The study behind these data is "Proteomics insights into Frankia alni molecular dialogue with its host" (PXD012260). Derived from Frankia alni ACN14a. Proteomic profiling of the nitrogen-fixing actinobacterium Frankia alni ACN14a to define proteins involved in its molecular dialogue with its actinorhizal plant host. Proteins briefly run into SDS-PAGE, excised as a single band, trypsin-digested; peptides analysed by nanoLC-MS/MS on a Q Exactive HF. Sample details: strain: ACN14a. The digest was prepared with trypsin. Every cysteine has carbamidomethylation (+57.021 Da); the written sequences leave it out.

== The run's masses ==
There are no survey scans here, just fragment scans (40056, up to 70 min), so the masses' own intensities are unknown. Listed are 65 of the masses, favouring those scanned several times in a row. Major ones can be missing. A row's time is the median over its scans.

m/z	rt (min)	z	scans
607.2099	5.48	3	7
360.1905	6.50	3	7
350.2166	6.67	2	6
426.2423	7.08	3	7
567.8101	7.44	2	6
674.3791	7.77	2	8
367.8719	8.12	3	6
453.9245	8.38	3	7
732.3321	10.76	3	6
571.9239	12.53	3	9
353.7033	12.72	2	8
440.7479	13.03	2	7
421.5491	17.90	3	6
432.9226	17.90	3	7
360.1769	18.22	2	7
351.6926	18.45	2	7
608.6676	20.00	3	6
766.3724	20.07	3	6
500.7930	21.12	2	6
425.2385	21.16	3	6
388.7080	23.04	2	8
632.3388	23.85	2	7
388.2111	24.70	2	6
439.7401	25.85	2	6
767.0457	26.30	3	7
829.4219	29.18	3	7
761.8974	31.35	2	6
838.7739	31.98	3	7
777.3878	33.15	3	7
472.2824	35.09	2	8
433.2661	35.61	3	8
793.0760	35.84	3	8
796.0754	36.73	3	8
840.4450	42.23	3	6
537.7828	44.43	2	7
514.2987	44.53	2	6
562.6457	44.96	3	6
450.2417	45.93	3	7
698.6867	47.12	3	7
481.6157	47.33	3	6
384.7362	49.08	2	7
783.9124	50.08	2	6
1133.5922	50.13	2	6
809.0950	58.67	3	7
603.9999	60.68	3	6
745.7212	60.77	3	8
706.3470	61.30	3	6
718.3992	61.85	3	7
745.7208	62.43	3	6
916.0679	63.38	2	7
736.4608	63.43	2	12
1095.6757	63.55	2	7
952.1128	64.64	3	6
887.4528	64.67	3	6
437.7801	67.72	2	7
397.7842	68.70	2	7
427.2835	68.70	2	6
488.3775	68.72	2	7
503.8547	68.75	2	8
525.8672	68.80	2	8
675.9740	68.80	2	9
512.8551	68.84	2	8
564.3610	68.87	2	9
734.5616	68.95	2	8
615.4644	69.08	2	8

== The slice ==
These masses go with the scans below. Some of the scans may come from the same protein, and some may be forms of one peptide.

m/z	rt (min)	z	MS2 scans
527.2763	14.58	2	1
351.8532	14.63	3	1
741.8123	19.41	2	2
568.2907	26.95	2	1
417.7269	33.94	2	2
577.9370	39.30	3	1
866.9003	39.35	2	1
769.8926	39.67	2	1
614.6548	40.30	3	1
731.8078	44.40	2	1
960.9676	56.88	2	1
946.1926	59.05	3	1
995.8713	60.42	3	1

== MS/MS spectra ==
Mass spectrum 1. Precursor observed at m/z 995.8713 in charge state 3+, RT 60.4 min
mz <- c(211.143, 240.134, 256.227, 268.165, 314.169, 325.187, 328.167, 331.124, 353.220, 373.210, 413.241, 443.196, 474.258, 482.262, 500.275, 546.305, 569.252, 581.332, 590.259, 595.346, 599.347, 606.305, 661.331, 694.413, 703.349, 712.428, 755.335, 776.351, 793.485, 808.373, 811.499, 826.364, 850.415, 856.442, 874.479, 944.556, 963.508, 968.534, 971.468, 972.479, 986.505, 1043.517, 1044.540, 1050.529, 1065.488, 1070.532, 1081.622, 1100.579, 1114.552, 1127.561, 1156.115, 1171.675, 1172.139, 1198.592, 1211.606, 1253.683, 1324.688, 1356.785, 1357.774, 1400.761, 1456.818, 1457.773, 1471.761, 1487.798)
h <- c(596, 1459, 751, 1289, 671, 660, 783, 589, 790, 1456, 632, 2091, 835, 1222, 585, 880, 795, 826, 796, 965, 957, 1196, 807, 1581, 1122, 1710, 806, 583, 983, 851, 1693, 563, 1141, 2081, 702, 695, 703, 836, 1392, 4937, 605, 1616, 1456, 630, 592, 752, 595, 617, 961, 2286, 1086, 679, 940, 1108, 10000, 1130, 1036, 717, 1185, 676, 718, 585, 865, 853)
Fragment annotation: 211.143 int. LP; 240.134 int. PAA; 268.165 b3-H2O+; 314.169 int. LAE; 328.167 int. VPM; 353.220 int. LPAA; 413.241 int. VLAE; 443.196 int. PMVD; 546.305 y5+; 581.332 b6-H2O+; 599.347 b6+; 606.305 y12++; 661.331 y6+; 694.413 b7-H2O+; 703.349 int. PMVDFL; 712.428 b7+; 776.351 y7+; 793.485 b8-H2O+; 811.499 b8+; 972.479 y9+; 1043.517 y10+; 1114.552 y11+; 1211.606 y12+; 1253.683 b12+; 1324.688 y13+; 1400.761 b13+; 1471.761 y14+
Sequence: VSVLAEIVPMVDFLFLPAAPVDDAAWAK picked at isotope +1
Match confidence: very strong
From: Glutamate--tRNA ligase (gltX, Q0RF57)

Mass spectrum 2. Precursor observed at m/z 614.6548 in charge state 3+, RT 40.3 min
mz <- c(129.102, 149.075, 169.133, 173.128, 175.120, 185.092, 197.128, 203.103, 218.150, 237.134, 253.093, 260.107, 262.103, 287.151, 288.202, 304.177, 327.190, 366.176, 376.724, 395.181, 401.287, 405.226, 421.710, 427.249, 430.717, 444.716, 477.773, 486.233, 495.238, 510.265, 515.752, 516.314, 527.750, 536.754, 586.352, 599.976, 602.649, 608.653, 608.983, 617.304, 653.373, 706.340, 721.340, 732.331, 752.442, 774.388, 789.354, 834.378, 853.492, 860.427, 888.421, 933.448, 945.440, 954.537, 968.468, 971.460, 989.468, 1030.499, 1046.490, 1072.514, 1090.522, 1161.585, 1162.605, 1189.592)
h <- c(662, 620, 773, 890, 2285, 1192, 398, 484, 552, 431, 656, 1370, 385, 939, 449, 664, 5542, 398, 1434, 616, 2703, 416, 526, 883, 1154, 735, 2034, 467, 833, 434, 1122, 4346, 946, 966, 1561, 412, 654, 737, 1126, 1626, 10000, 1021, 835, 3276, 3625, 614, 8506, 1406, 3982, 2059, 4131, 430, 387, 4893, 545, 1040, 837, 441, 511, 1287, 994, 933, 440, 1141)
Fragment annotation: 175.120 y1+; 185.092 int. TT-H2O; 203.103 int. TT; 237.134 int. VH; 253.093 int. HD; 287.151 b2-NH3+; 288.202 y2+; 304.177 b2+; 327.190 y5++; 366.176 int. HDL; 376.724 y6++; 395.181 b7++; 401.287 y3+; 405.226 b3+; 427.249 y7++; 444.716 b8++; 477.773 y8++; 486.233 b9-H2O++; 495.238 b9++; 516.314 y4+; 536.754 b10-H2O++; 608.653 p-H2O+++; 608.983 p-NH3+++; 617.304 b5+; 653.373 y5+; 721.340 b13++; 732.331 b6+; 752.442 y6+; 789.354 b7+; 853.492 y7+; 860.427 a8+; 888.421 b8+; 954.537 y8+; 971.460 b9-H2O+; 989.468 b9+; 1072.514 b10-H2O+; 1090.522 b10+; 1161.585 a11+; 1189.592 b11+
Sequence: FRTPDDGVTTVHDLIR
Match confidence: very strong
From: Glutamate--tRNA ligase (gltX, Q0RF57)

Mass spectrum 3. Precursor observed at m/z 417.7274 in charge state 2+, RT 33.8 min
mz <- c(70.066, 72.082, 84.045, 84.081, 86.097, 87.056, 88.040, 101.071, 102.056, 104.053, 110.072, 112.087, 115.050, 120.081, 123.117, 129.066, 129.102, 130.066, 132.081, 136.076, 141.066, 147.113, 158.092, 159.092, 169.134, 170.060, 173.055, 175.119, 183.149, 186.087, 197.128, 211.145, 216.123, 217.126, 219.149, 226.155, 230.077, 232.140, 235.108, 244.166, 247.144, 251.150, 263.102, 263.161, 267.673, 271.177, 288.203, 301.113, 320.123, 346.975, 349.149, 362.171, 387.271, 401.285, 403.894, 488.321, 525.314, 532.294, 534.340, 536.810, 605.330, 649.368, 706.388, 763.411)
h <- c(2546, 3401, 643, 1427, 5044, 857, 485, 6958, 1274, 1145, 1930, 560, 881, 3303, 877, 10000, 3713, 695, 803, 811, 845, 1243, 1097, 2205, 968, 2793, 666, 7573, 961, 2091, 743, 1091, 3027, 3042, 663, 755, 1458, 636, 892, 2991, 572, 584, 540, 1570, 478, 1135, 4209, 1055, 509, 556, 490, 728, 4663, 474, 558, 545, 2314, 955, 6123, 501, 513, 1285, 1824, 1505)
Fragment annotation: 72.082 V immonium; 86.097 L/I immonium; 87.056 int. GG-CO; 88.040 D immonium; 101.071 a2+; 112.087 R-NH3 immonium; 115.050 int. GG; 120.081 F immonium; 129.066 b2+; 158.092 a3+; 173.055 int. GD; 175.119 y1+; 186.087 b3+; 219.149 int. FV-CO; 230.077 int. GGD; 235.108 int. DF-CO; 247.144 int. FV; 263.102 int. DF; 267.673 y4++; 271.177 y2-NH3+; 288.203 y2+; 301.113 b4+; 320.123 int. GDF; 362.171 int. DFV; 387.271 y3+; 534.340 y4+; 649.368 y5+; 706.388 y6+; 763.411 y7+
Sequence: AGGDFVLR
Match confidence: very strong
From: Glutamate--tRNA ligase (gltX, Q0RF57)

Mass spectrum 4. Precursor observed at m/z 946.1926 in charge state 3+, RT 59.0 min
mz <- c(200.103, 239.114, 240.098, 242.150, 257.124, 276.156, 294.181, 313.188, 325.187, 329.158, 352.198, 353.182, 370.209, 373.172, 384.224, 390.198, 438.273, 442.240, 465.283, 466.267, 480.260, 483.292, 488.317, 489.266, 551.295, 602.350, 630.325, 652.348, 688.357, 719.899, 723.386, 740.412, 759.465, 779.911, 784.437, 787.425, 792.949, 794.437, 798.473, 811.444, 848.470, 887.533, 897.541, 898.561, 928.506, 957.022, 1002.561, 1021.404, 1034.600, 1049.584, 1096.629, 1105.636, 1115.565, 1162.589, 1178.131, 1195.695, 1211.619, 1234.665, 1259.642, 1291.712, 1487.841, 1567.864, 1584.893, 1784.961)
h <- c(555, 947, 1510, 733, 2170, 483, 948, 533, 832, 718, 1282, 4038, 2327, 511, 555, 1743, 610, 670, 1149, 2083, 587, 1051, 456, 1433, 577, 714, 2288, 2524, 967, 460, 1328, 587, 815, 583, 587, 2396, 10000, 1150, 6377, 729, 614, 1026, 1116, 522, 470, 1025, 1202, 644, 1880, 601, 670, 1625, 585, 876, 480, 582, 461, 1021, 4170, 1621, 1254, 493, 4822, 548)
Fragment annotation: 200.103 int. GAA; 239.114 b2-H2O+; 240.098 b2-NH3+; 242.150 int. QL; 257.124 b2+; 276.156 y2+; 294.181 int. PPV; 313.188 int. AALG; 329.158 int. WAA; 352.198 b3-H2O+; 353.182 b3-NH3+; 370.209 b3+; 373.172 y3-NH3+; 390.198 y3+; 465.283 b4-H2O+; 466.267 b4-NH3+; 480.260 int. PPVW; 483.292 b4+; 489.266 y4+; 551.295 int. PPVWA; 602.350 y5+; 652.348 b5-NH3+; 688.357 int. PPVWAH; 723.386 b6-NH3+; 740.412 b6+; 784.437 y14-NH3++; 792.949 y14++; 798.473 y7+; 811.444 b7+; 848.470 y15-H2O++; 897.541 y8+; 928.506 y17++; 957.022 y18++; 1034.600 y9+; 1105.636 y10+; 1234.665 b12-H2O+; 1291.712 y11+; 1487.841 y13+; 1567.864 y14-NH3+; 1584.893 y14+; 1784.961 y16+
Sequence: QQLLWAALGAAEPPVWAHVPVIVNEK
Match confidence: very strong
From: Glutamate--tRNA ligase (gltX, Q0RF57)
Further peaks fit a co-eluting peptide: MISEPLCLFDCDVPCDGATAVIISR [z=3] - 488.317 y4+; 887.533 y9+; 1002.561 y10+; 1162.589 y11+; 1259.642 y12+

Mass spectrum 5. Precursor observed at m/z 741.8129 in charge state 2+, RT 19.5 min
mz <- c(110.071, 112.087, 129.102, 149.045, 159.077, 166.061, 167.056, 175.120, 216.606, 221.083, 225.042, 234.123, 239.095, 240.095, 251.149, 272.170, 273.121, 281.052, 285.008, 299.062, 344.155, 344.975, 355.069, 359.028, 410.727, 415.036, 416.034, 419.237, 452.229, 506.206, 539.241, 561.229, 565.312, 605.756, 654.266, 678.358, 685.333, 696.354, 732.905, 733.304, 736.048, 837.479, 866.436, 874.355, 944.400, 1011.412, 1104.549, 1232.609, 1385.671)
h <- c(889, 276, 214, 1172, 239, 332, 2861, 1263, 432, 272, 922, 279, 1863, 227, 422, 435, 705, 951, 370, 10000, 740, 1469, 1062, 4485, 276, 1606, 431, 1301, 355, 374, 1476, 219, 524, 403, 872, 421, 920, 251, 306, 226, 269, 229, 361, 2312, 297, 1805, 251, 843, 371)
Fragment annotation: 110.071 H immonium; 112.087 R-NH3 immonium; 159.077 b2+; 175.120 y1+; 273.121 b3+; 344.155 b4+; 506.206 y8++; 539.241 y4+; 561.229 y9-H2O++; 605.756 y10++; 654.266 y5+; 733.304 p-NH3++; 874.355 y7+; 944.400 b9+; 1011.412 y8+
Sequence: TGNAQHGYDGFCR
Match confidence: very strong
From: Glutamate--tRNA ligase (gltX, Q0RF57)
Further peaks fit a co-eluting peptide: IHGATHSLVDYNR [z=2] - 251.149 b2+; 452.229 y3+; 866.436 y7+; 1104.549 y9+; 1232.609 y11+

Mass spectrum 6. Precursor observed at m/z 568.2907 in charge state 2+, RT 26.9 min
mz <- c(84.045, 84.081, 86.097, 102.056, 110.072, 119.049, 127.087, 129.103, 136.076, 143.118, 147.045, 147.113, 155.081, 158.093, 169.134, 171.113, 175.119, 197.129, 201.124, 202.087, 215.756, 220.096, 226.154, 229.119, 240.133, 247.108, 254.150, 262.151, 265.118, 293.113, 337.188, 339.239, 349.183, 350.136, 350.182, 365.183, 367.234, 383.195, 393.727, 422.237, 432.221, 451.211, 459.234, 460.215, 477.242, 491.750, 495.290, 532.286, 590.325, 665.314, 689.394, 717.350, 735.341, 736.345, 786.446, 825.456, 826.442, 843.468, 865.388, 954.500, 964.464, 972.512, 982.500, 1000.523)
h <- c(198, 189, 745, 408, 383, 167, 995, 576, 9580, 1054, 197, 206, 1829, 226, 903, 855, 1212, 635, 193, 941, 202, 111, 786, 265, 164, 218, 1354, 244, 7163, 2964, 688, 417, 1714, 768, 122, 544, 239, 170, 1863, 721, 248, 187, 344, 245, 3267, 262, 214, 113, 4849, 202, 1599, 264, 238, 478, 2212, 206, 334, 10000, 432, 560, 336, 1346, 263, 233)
Fragment annotation: 84.045 E-H2O immonium; 86.097 L/I immonium; 102.056 E immonium; 127.087 int. GP-CO; 136.076 Y immonium; 155.081 int. GP; 158.093 y1-NH3+; 169.134 int. PV-CO; 175.119 y1+; 197.129 int. PV; 254.150 int. GPV; 262.151 y2+; 265.118 a2+; 293.113 b2+; 349.183 y3+; 350.136 b3+; 367.234 int. GPVL; 383.195 int. EGPV; 393.727 y7++; 422.237 y8++; 459.234 y4-H2O+; 460.215 y4-NH3+; 477.242 y4+; 590.325 y5+; 689.394 y6+; 786.446 y7+; 825.456 y8-H2O+; 826.442 y8-NH3+; 843.468 y8+; 954.500 y9-H2O+; 972.512 y9+
Sequence: YEGPVLQSSR
Match confidence: very strong
From: Glutamate--tRNA ligase (gltX, Q0RF57)

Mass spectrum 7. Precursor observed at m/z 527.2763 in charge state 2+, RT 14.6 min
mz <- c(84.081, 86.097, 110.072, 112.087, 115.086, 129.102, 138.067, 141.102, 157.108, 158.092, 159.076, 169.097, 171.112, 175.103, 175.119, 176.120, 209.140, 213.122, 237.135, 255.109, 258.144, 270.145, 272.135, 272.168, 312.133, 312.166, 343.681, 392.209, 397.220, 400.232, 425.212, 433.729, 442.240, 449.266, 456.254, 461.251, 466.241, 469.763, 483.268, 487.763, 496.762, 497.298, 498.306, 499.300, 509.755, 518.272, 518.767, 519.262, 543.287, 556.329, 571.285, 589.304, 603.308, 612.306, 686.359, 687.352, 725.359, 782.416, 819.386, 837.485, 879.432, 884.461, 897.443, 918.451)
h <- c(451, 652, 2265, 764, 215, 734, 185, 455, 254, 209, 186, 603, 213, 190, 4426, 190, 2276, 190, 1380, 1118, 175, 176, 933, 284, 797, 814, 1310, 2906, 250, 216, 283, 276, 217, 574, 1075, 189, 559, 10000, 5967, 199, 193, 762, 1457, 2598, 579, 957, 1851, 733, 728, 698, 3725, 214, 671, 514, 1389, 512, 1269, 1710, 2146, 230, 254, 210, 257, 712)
Fragment annotation: 86.097 L/I immonium; 112.087 R-NH3 immonium; 157.108 y1-H2O+; 158.092 y1-NH3+; 171.112 int. GL; 175.119 y1+; 255.109 b2-NH3+; 272.135 b2+; 312.133 b3-NH3+; 312.166 y3-NH3+; 425.212 b4-NH3+; 442.240 b4+; 456.254 int. RGLE; 461.251 y9-NH3++; 466.241 y5-NH3+; 469.763 y9++; 483.268 y5+; 518.272 p-H2O++; 518.767 p-NH3++; 543.287 a5+; 571.285 b5+; 612.306 y6+; 725.359 b7+; 782.416 y8+; 879.432 b9+
Sequence: DRGLEPGPGR
Match confidence: very strong
From: Glutamate--tRNA ligase (gltX, Q0RF57)

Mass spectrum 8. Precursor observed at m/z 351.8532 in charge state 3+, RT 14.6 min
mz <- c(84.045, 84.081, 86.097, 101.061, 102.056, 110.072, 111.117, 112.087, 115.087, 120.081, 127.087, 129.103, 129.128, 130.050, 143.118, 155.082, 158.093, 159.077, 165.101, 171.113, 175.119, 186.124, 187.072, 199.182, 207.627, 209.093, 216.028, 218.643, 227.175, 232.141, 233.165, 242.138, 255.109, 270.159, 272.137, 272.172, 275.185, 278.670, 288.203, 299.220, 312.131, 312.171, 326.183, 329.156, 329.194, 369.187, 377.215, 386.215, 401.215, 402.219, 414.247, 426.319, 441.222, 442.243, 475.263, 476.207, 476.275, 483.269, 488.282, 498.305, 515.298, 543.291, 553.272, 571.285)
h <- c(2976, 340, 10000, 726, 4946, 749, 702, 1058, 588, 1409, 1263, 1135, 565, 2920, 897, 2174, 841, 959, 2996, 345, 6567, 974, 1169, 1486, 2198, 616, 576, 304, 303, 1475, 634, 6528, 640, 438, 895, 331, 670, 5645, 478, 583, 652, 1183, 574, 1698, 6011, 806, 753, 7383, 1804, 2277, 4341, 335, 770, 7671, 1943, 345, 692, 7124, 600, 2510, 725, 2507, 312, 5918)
The same neutral mass as scan 7, at another charge and at about the same time. The peaks in common include that scan's b2+, b4+, b5+, y1+ and y5+.
Fragment annotation: 84.045 E-H2O immonium; 86.097 L/I immonium; 102.056 E immonium; 112.087 R-NH3 immonium; 127.087 int. PG-CO; 143.118 int. GL-CO; 155.082 int. PG; 158.093 y1-NH3+; 165.101 y3++; 171.113 int. GL; 175.119 y1+; 232.141 y2+; 242.138 y5++; 255.109 b2-NH3+; 272.137 b2+; 312.131 b3-NH3+; 312.171 y3-NH3+; 329.156 b3+; 329.194 y3+; 369.187 y4-NH3+; 386.215 y4+; 414.247 a4+; 442.243 b4+; 483.269 y5+; 543.291 a5+; 553.272 b5-H2O+; 571.285 b5+
Sequence: DRGLEPGPGR
Match confidence: very strong
From: Glutamate--tRNA ligase (gltX, Q0RF57)

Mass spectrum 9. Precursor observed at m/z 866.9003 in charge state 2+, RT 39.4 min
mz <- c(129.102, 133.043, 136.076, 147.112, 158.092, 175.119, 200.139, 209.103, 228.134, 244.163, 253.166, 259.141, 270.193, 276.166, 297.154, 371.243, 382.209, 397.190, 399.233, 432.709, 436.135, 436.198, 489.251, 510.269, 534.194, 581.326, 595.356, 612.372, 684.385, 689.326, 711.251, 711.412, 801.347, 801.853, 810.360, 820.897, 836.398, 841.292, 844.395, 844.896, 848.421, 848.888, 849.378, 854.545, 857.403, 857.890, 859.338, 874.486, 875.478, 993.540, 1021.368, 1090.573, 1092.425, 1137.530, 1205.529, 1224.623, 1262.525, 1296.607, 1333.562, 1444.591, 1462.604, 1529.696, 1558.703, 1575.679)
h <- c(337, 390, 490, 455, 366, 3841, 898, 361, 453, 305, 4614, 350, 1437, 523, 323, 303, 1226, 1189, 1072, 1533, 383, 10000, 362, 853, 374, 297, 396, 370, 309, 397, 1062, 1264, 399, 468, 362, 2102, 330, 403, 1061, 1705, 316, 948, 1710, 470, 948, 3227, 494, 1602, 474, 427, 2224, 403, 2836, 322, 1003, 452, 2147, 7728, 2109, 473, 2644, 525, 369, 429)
Fragment annotation: 133.043 C(cam) immonium; 136.076 Y immonium; 158.092 y1-NH3+; 175.119 y1+; 253.166 b2-NH3+; 259.141 y2-NH3+; 270.193 b2+; 276.166 y2+; 371.243 a3+; 382.209 b3-NH3+; 399.233 b3+; 436.198 y3+; 510.269 b5-NH3+; 534.194 y4-NH3+; 711.251 y5+; 711.412 b7+; 801.347 y13-NH3++; 801.853 y13-NH3++ isotope; 841.292 y6-NH3+; 857.403 p-H2O++; 857.890 p-NH3++; 874.486 b8+; 1021.368 y7+; 1092.425 y8+; 1262.525 y10+; 1296.607 b11+; 1333.562 y11+; 1444.591 y12-H2O+; 1462.604 y12+
Sequence: LREAGLAYFCDCTR picked at isotope +1
Match confidence: very strong
From: Glutamate--tRNA ligase (gltX, Q0RF57)

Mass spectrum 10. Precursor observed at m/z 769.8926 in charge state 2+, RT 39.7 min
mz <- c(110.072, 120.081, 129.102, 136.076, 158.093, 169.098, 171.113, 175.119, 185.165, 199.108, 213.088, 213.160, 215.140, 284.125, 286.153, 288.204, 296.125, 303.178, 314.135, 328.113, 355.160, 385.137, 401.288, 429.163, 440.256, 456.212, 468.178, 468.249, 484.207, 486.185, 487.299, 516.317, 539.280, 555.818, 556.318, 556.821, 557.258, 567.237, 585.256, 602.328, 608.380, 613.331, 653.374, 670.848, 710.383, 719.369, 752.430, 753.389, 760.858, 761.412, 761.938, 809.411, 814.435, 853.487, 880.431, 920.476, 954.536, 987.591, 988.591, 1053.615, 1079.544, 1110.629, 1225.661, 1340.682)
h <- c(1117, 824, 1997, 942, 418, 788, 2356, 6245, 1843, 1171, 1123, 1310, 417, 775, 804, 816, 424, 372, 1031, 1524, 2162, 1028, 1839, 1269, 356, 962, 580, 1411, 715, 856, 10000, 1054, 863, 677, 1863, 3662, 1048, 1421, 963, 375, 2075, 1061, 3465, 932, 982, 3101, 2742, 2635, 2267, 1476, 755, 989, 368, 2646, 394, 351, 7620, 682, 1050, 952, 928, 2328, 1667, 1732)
Relative to scan 2, the neutral mass is about 303.17 Da lighter. Shared peaks include that scan's y1+, y2+, y3+, y4+, y5+, y7+ and y8+. Moved by the same mass: scan 2's b5+ to 314.135 (b3+ here), b6+ to 429.163 (b4+ here), b7+ to 486.185 (b5+ here), b8+ to 585.256 (b6+ here).
Fragment annotation: 110.072 H immonium; 158.093 y1-NH3+; 171.113 a2+; 175.119 y1+; 199.108 b2+; 213.088 int. PD; 288.204 y2+; 296.125 b3-H2O+; 314.135 b3+; 328.113 int. PDD; 385.137 int. PDDG; 401.288 y3+; 429.163 b4+; 468.178 b5-H2O+; 484.207 int. PDDGV; 486.185 b5+; 516.317 y4+; 555.818 y10++; 557.258 a6+; 567.237 b6-H2O+; 585.256 b6+; 613.331 y11++; 653.374 y5+; 670.848 y12++; 719.369 y13++; 853.487 y7+; 954.536 y8+; 1053.615 y9+; 1110.629 y10+; 1225.661 y11+; 1340.682 y12+
Sequence: TPDDGVTTVHDLIR
Match confidence: very strong
From: Glutamate--tRNA ligase (gltX, Q0RF57)

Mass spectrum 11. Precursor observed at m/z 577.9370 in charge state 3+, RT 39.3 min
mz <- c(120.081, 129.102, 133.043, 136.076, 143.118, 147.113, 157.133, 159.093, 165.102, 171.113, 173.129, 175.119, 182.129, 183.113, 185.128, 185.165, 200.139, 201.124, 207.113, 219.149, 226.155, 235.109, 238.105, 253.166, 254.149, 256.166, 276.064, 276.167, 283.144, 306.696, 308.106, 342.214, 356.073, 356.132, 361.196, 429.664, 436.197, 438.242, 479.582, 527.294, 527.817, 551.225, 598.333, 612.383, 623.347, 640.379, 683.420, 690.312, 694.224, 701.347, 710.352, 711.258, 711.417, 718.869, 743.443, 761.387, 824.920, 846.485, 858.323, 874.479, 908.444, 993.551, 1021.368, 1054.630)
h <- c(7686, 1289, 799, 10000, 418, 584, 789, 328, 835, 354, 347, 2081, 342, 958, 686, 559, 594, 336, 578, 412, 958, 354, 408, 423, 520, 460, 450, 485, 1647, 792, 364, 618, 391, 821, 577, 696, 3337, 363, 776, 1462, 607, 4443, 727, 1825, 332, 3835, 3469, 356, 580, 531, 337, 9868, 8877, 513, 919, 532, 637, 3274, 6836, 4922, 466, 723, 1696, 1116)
Fragment annotation: 120.081 F immonium; 133.043 C(cam) immonium; 136.076 Y immonium; 143.118 int. GL-CO; 157.133 int. LA-CO; 171.113 int. GL; 175.119 y1+; 185.128 int. LA; 207.113 int. AY-CO; 235.109 int. AY; 253.166 b2-NH3+; 276.064 int. CD; 276.167 y2+; 308.106 int. FC; 356.132 y5++; 429.664 y6++; 436.197 y3+; 527.294 b5+; 551.225 y4+; 612.383 a6+; 623.347 b6-NH3+; 640.379 b6+; 683.420 a7+; 694.224 y5-NH3+; 711.258 y5+; 711.417 b7+; 846.485 a8+; 858.323 y6+; 874.479 b8+
Sequence: LREAGLAYFCDCTR
Match confidence: very strong
From: Glutamate--tRNA ligase (gltX, Q0RF57)

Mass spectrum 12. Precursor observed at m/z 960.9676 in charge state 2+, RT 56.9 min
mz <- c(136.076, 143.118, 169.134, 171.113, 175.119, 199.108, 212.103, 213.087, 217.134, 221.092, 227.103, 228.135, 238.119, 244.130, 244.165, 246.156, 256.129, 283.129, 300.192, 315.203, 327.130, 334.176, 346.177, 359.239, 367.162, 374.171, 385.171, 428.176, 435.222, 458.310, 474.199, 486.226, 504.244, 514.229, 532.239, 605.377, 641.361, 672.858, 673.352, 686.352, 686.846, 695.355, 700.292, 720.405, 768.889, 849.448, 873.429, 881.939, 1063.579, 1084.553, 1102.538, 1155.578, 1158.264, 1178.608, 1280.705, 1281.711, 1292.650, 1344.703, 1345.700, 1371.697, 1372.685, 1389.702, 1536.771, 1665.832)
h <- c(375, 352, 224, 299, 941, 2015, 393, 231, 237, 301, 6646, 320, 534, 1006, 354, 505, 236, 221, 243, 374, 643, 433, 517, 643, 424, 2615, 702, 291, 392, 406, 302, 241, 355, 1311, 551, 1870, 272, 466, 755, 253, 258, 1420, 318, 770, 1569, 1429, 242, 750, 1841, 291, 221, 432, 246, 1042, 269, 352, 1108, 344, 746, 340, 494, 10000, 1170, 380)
Fragment annotation: 171.113 int. TP-CO; 175.119 y1+; 199.108 int. TP; 212.103 int. PN; 227.103 int. PE; 228.135 a3+; 238.119 b3-H2O+; 246.156 y2+; 256.129 b3+; 327.130 int. PND; 359.239 y3+; 367.162 b4-H2O+; 374.171 int. PEF; 385.171 b4+; 428.176 int. PNDT; 458.310 y4+; 474.199 int. FPND; 504.244 a5+; 514.229 b5-H2O+; 532.239 b5+; 605.377 y5+; 686.352 y12-H2O++; 686.846 y12-NH3++; 695.355 y12++; 700.292 int. PEFPND; 720.405 y6+; 768.889 y13++; 849.448 y7+; 873.429 y15-NH3++; 881.939 y15++; 1063.579 y9+; 1178.608 y10+; 1292.650 y11+; 1371.697 y12-H2O+; 1372.685 y12-NH3+; 1389.702 y12+; 1536.771 y13+
Sequence: GTPEFPNDTIEDFVIAR
Match confidence: very strong
From: Glutamate--tRNA ligase (gltX, Q0RF57)

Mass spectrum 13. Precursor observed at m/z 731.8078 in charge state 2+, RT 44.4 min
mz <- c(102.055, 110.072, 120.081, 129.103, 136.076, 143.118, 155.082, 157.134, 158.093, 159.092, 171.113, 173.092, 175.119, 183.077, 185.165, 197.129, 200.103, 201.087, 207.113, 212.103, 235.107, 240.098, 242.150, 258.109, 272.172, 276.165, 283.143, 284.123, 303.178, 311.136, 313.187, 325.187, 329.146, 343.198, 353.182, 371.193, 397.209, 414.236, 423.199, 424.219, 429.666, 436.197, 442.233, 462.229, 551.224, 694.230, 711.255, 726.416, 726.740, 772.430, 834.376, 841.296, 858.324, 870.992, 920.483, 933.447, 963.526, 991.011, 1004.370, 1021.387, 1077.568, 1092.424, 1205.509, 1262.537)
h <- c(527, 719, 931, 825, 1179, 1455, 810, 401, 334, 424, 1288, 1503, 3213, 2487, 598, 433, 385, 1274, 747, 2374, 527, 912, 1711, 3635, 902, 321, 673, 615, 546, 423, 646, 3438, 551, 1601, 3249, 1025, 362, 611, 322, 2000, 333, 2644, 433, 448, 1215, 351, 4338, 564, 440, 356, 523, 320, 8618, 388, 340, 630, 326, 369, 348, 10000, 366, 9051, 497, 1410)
Relative to scan 11, this peptide measures about 269.19 Da lighter. Shared peaks include scan 11's y1+, y2+, y3+, y4+, y5+, y6+ and y6++. Moved by the same mass: scan 11's b5+ to 258.109 (b3+ here), b6+ to 371.193 (b4+ here), b7+ to 442.233 (b5+ here).
Fragment annotation: 102.055 a1+; 120.081 F immonium; 136.076 Y immonium; 143.118 int. GL-CO; 158.093 y1-NH3+; 171.113 int. GL; 173.092 a2+; 175.119 y1+; 183.077 b2-H2O+; 201.087 b2+; 207.113 int. AY-CO; 235.107 int. AY; 240.098 b3-H2O+; 242.150 int. AGL; 258.109 b3+; 276.165 y2+; 313.187 int. AGLA; 343.198 a4+; 353.182 b4-H2O+; 371.193 b4+; 414.236 a5+; 424.219 b5-H2O+; 429.666 y6++; 436.197 y3+; 442.233 b5+; 551.224 y4+; 694.230 y5-NH3+; 711.255 y5+; 841.296 y6-NH3+; 858.324 y6+; 1004.370 y7-NH3+; 1021.387 y7+; 1092.424 y8+; 1205.509 y9+; 1262.537 y10+
Sequence: EAGLAYFCDCTR
Match confidence: very strong
From: Glutamate--tRNA ligase (gltX, Q0RF57)

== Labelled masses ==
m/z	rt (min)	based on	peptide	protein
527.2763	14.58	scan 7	DRGLEPGPGR	gltX
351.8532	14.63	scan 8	DRGLEPGPGR	gltX
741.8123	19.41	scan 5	TGNAQHGYDGFCR	gltX
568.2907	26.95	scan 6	YEGPVLQSSR	gltX
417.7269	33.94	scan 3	AGGDFVLR	gltX
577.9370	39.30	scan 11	LREAGLAYFCDCTR	gltX
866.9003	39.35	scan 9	LREAGLAYFCDCTR picked at isotope +1	gltX
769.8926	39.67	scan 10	TPDDGVTTVHDLIR	gltX
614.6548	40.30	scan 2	FRTPDDGVTTVHDLIR	gltX
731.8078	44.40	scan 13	EAGLAYFCDCTR	gltX
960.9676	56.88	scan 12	GTPEFPNDTIEDFVIAR	gltX
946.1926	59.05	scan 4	QQLLWAALGAAEPPVWAHVPVIVNEK	gltX
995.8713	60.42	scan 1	VSVLAEIVPMVDFLFLPAAPVDDAAWAK picked at isotope +1	gltX

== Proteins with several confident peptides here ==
- Scans 1, 2, 3, 4, 5, 6, 7, 8, 9, 10, 11, 12 and 13: 11 peptides of Glutamate--tRNA ligase (gltX, Q0RF57). These scans cover residues 36-43, 74-83, 94-107, 114-136, 140-172, 208-233 and 355-382 of its 470 residues.